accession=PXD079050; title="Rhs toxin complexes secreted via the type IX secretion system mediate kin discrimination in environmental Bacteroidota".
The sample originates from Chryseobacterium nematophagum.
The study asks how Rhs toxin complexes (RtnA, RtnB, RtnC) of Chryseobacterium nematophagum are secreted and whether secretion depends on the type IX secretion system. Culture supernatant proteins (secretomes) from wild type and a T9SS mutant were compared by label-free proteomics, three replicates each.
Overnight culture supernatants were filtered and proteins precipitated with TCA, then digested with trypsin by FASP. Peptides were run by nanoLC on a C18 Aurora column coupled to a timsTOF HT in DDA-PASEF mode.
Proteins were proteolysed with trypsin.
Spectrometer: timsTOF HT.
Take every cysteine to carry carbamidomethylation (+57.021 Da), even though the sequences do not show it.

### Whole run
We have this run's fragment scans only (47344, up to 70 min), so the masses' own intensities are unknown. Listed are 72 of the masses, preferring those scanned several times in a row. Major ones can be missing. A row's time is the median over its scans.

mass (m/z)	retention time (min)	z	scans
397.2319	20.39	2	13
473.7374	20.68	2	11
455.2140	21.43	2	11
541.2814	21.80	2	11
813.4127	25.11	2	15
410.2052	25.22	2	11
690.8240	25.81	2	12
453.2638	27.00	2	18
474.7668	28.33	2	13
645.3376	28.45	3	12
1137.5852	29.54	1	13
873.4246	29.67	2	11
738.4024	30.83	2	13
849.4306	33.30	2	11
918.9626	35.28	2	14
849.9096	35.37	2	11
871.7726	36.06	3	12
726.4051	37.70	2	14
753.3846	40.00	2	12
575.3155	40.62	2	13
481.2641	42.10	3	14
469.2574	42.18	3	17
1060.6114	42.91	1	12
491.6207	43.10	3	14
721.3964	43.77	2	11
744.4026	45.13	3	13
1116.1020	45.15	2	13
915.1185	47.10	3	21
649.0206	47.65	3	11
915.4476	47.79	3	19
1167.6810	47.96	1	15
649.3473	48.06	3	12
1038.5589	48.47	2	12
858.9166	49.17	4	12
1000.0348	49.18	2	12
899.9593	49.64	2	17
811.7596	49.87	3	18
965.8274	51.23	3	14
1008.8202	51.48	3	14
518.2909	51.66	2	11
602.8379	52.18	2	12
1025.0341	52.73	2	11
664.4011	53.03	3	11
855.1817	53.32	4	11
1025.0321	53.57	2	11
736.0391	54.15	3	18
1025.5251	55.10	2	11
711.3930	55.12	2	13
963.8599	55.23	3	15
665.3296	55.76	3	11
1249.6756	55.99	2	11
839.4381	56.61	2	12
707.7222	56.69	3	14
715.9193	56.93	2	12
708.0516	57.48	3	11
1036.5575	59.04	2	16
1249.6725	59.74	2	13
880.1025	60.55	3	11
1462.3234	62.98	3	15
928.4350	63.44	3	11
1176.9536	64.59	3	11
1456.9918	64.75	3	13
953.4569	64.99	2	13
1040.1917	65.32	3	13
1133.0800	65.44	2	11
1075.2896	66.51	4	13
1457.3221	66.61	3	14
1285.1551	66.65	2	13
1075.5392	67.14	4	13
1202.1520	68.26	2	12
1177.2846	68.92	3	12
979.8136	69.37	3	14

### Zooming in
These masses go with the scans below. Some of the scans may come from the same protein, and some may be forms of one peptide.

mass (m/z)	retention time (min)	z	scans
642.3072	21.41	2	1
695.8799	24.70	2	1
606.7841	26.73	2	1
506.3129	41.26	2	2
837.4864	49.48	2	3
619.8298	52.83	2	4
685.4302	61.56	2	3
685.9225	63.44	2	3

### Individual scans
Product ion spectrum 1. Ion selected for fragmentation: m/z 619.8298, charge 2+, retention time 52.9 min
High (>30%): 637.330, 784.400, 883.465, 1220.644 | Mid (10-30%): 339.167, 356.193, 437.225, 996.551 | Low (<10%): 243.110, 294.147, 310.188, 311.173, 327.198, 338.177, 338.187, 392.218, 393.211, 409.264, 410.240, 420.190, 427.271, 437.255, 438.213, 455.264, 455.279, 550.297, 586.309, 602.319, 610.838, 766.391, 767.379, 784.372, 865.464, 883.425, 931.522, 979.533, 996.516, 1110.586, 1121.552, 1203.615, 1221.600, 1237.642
Peptide call: QNLVFSIFDR
Posterior probability: 99%
From: L-type lectin-like domain-containing protein (D1632_03295, A0A3M7LEM8)
Fragment assignments: y6 (784.40), y7 (883.47), y5 (637.33), y8 (996.55), b3-NH3 (339.17), b3 (356.19), y4 (550.30), y9 (1110.59), b4 (455.26), y6-H2O (766.39), b3-H2O (338.19), y3-NH3 (420.19), b4-H2O (437.26), y6-NH3 (767.38), y7-H2O (865.46), b2 (243.11), y8-NH3 (979.53)

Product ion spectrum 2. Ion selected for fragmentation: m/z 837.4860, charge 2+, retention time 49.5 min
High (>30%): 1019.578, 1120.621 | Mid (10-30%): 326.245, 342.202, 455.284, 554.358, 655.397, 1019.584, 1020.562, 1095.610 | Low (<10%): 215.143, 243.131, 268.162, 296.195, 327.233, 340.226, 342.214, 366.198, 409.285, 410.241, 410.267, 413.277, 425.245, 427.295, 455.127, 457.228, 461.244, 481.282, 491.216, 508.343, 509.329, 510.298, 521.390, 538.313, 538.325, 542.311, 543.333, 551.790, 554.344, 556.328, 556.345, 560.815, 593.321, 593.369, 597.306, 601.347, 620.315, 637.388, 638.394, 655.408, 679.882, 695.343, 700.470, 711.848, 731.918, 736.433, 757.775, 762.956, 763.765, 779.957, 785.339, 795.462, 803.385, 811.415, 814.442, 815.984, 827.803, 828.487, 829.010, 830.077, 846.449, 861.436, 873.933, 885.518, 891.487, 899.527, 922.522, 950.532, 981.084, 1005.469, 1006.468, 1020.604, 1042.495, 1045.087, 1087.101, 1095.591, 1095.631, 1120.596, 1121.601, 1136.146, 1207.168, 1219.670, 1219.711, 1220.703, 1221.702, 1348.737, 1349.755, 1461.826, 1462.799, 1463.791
Peptide call: VILEVTPPTYSTLLK
Posterior probability: 90%
From: L-type lectin-like domain-containing protein (D1632_03295, A0A3M7LEM8)
Fragment assignments: y9 (1019.58), y10 (1120.62), b10-H2O (1095.61), b5 (554.36), b4 (455.28), int. LEV (342.20), b3 (326.25), y9(2+) (510.30), b6 (655.41), y8 (922.52), a4 (427.30), y10(2+) (560.82), b6-H2O (637.39), y12 (1348.74), prec-H2O(2+) (828.49), y13 (1461.83), y11-H2O(2+) (601.35), y11 (1219.71)

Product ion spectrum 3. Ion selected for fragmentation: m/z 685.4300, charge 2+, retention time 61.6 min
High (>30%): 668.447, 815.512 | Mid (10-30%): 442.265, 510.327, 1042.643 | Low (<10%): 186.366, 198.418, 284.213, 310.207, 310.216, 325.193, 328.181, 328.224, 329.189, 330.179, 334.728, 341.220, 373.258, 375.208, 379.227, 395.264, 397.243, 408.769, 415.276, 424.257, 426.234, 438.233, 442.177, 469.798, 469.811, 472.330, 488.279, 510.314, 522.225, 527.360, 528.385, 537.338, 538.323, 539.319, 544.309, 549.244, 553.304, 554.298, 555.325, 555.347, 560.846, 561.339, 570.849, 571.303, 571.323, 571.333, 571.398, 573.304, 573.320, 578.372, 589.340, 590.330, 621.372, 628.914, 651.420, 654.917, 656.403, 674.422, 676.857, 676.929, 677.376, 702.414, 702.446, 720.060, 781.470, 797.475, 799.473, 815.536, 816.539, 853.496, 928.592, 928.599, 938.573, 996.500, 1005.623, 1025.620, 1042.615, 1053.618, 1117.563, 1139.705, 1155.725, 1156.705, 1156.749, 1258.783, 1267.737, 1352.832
Peptide call: ITLNLFPVVVVR
Posterior probability: 99%
From: L-type lectin-like domain-containing protein (D1632_03295, A0A3M7LEM8)
Fragment assignments: y6 (668.45), y7 (815.51), y9 (1042.64), b4 (442.27), y8 (928.60), y10 (1155.73), b5-NH3 (538.32), int. LNL (341.22), a5 (527.36), b5-H2O (537.34), prec-NH3(2+) (676.93), y5 (571.40), b5 (555.35), y10(2+) (578.37), y3 (373.26), b6 (702.41), int. PVVV (395.26), y6-NH3 (651.42), b7 (799.47), a6 (674.42), b3-H2O (310.22), b4-H2O (424.26), y4 (472.33), b7-H2O (781.47), y9-NH3 (1025.62), b3 (328.22), y6(2+) (334.73)

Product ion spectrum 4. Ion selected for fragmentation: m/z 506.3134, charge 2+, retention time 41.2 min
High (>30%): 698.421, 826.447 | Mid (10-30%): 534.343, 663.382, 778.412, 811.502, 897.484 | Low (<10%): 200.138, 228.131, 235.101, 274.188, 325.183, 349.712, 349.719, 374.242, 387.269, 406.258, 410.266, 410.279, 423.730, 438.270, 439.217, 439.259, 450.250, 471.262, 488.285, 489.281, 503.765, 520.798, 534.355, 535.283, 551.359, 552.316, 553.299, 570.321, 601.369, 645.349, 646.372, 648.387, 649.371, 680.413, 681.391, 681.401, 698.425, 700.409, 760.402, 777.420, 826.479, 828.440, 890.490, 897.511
Peptide call: SLIPININK
Posterior probability: 99%
From: Protein glutaminase domain-containing protein (D1632_06085, A0A3M7LCN2)
Fragment assignments: y6 (698.42), y7 (811.50), y4 (488.29), int. IPIN (438.27), y5 (601.37), int. PININ (552.32), y3 (374.24), y6-NH3 (681.39), y4-NH3 (471.26), y7(2+) (406.26), y6(2+) (349.71)
Probably mixed in: LAYEFIVR, 2+, precursor 505.79. Ions: y2 (274.19), y4 (534.34), y5 (663.38), y6 (826.45), y7 (897.48)

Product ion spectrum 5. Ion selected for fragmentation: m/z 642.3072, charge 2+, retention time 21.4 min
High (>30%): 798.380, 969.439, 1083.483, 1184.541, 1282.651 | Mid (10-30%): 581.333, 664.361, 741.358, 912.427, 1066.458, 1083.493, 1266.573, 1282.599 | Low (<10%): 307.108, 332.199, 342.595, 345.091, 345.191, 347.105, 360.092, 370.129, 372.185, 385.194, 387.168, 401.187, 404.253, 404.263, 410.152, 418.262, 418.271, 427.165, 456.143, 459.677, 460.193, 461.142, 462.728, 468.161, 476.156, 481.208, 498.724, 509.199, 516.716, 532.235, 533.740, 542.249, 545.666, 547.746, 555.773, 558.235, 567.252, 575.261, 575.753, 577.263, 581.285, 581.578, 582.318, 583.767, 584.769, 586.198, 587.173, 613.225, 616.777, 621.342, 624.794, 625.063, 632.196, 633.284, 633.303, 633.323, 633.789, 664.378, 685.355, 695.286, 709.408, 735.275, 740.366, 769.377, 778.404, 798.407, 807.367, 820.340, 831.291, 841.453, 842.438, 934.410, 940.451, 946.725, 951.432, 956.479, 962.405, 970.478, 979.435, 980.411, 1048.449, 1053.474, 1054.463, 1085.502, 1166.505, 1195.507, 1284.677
Peptide call: VTNGNGCYSIAK
Posterior probability: 99%
From: L-type lectin-like domain-containing protein (D1632_03295, A0A3M7LEM8)
Fragment assignments: y7 (798.38), y9 (969.44), y11 (1184.54), y10 (1083.49), b10 (1066.46), y8 (912.43), y6 (741.36), y5 (581.33), prec-H2O(2+) (633.30), y10(2+) (542.25), y11-H2O (1166.51), y11-H2O(2+) (583.77), prec-NH3(2+) (633.79), y9-H2O (951.43), y10-NH3(2+) (533.74), b10-H2O (1048.45), y4 (418.26), b4 (372.19)

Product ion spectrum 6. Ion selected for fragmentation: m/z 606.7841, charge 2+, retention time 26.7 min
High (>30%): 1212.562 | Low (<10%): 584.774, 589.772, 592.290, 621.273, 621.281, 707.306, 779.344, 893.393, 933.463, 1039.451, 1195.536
Peptide call: YRWDGTMAGR
Posterior probability: 90%
From: L-type lectin-like domain-containing protein (D1632_03295, A0A3M7LEM8)
Fragment assignments: prec (1212.56), y6 (592.29), y8 (893.39), b6 (779.34), b4 (621.28), y7 (707.31)

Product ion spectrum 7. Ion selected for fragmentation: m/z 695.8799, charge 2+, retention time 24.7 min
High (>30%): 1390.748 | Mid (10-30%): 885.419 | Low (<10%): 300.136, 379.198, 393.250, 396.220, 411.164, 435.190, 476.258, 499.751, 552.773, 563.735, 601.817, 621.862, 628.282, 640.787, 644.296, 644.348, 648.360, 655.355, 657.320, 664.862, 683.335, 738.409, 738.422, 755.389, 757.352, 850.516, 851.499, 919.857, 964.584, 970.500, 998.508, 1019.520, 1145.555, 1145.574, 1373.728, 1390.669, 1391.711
Peptide call: NVTRGDNQIFVK
Posterior probability: 90%
From: L-type lectin-like domain-containing protein (D1632_03295, A0A3M7LEM8)
Fragment assignments: prec (1390.75), b8 (885.42), b9 (998.51), b9(2+) (499.75), b10 (1145.57), y3 (393.25), b7 (757.35)

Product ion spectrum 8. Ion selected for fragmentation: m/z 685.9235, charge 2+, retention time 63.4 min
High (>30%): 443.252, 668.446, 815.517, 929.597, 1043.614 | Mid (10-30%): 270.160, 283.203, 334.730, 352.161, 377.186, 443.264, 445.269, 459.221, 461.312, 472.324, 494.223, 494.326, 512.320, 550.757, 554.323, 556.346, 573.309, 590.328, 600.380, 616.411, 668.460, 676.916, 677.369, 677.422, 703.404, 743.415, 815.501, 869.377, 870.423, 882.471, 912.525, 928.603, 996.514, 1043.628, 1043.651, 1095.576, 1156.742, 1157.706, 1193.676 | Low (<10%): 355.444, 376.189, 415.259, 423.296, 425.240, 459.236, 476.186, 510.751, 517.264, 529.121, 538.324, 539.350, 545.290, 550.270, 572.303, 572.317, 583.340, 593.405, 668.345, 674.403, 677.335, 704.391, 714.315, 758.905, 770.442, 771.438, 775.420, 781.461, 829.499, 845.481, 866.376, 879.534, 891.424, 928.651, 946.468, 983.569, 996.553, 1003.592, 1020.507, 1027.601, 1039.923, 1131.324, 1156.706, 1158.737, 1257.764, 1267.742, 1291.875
Relative to scan 3, this peptide measures about 0.99 Da heavier. Recurring here: scan 3's y4, y6, y6(2+), y7 and y8. Moved by the same mass: scan 3's b4 to 443.25, b6 to 703.40, y9 to 1043.63, y10 to 1156.71.
Peptide call: ITLN[+0.9840]LFPVVVVR
Posterior probability: 99%
From: L-type lectin-like domain-containing protein (D1632_03295, A0A3M7LEM8)
Fragment assignments: y6 (668.45), y7 (815.52), b4 (443.25), prec-NH3(2+) (677.42), y8 (928.60), b6 (703.40), y6(2+) (334.73), prec-H2O(2+) (676.92), y9 (1043.63), y4 (472.32), int. FPVV (443.26), y10 (1156.71), a4 (415.26), int. N[+0.9840]LF (376.19), b5-H2O (538.32), y11 (1257.76), b4-H2O (425.24)

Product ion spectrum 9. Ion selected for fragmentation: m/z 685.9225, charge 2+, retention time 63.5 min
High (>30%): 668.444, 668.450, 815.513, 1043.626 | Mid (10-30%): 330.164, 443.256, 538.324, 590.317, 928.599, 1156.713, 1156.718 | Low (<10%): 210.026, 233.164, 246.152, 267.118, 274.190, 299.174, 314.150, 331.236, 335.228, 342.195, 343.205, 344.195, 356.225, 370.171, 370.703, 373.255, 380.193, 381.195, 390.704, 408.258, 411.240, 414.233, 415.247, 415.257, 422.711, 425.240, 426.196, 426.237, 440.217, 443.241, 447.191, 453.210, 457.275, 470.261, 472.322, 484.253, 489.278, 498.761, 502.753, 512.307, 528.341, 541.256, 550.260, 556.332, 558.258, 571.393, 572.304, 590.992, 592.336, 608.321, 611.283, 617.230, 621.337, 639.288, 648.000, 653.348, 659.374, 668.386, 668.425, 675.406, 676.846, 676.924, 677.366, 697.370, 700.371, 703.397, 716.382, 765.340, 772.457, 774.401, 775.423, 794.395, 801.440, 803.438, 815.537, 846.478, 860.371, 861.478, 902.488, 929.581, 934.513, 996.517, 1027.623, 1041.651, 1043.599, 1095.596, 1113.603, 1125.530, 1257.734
Same precursor as scan 8 and at about the same time. The peaks in common include scan 8's b4, b6, y4, y6, y7, y8, y9 and y10.
Peptide call: ITLN[+0.9840]LFPVVVVR
Posterior probability: 99%
From: L-type lectin-like domain-containing protein (D1632_03295, A0A3M7LEM8)
Fragment assignments: y7 (815.51), y6 (668.44), y9 (1043.63), y8 (928.60), b4 (443.26), y10 (1156.71), b5-H2O (538.32), int. TLN[+0.9840] (330.16), b5 (556.33), a5 (528.34), y7(2+) (408.26), a6 (675.41), y5 (571.39), y3 (373.26), y4 (472.32), a4 (415.26), b4-H2O (425.24), y11 (1257.73), int. FPV (344.20), b6 (703.40), y3-NH3 (356.23), prec-H2O(2+) (676.92), y2 (274.19)

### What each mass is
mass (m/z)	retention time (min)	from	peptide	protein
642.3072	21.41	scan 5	VTNGNGCYSIAK	L-type lectin-like domain-containing protein (A0A3M7LEM8)
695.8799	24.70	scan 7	NVTRGDNQIFVK	L-type lectin-like domain-containing protein (A0A3M7LEM8)
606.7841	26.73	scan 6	YRWDGTMAGR	L-type lectin-like domain-containing protein (A0A3M7LEM8)
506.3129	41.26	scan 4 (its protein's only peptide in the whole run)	SLIPININK	Protein glutaminase domain-containing protein (A0A3M7LCN2) (rests on one peptide)
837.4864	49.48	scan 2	VILEVTPPTYSTLLK	L-type lectin-like domain-containing protein (A0A3M7LEM8)
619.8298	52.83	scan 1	QNLVFSIFDR	L-type lectin-like domain-containing protein (A0A3M7LEM8)
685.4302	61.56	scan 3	ITLNLFPVVVVR	L-type lectin-like domain-containing protein (A0A3M7LEM8)
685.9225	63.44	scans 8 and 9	ITLN[+0.9840]LFPVVVVR	L-type lectin-like domain-containing protein (A0A3M7LEM8)

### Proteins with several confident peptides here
- Scans 1, 2, 3, 5, 6, 7, 8 and 9: 6 peptides of L-type lectin-like domain-containing protein (D1632_03295, A0A3M7LEM8). These scans cover residues 427-438, 504-530, 633-644, 685-694 and 708-717 of its 752 residues.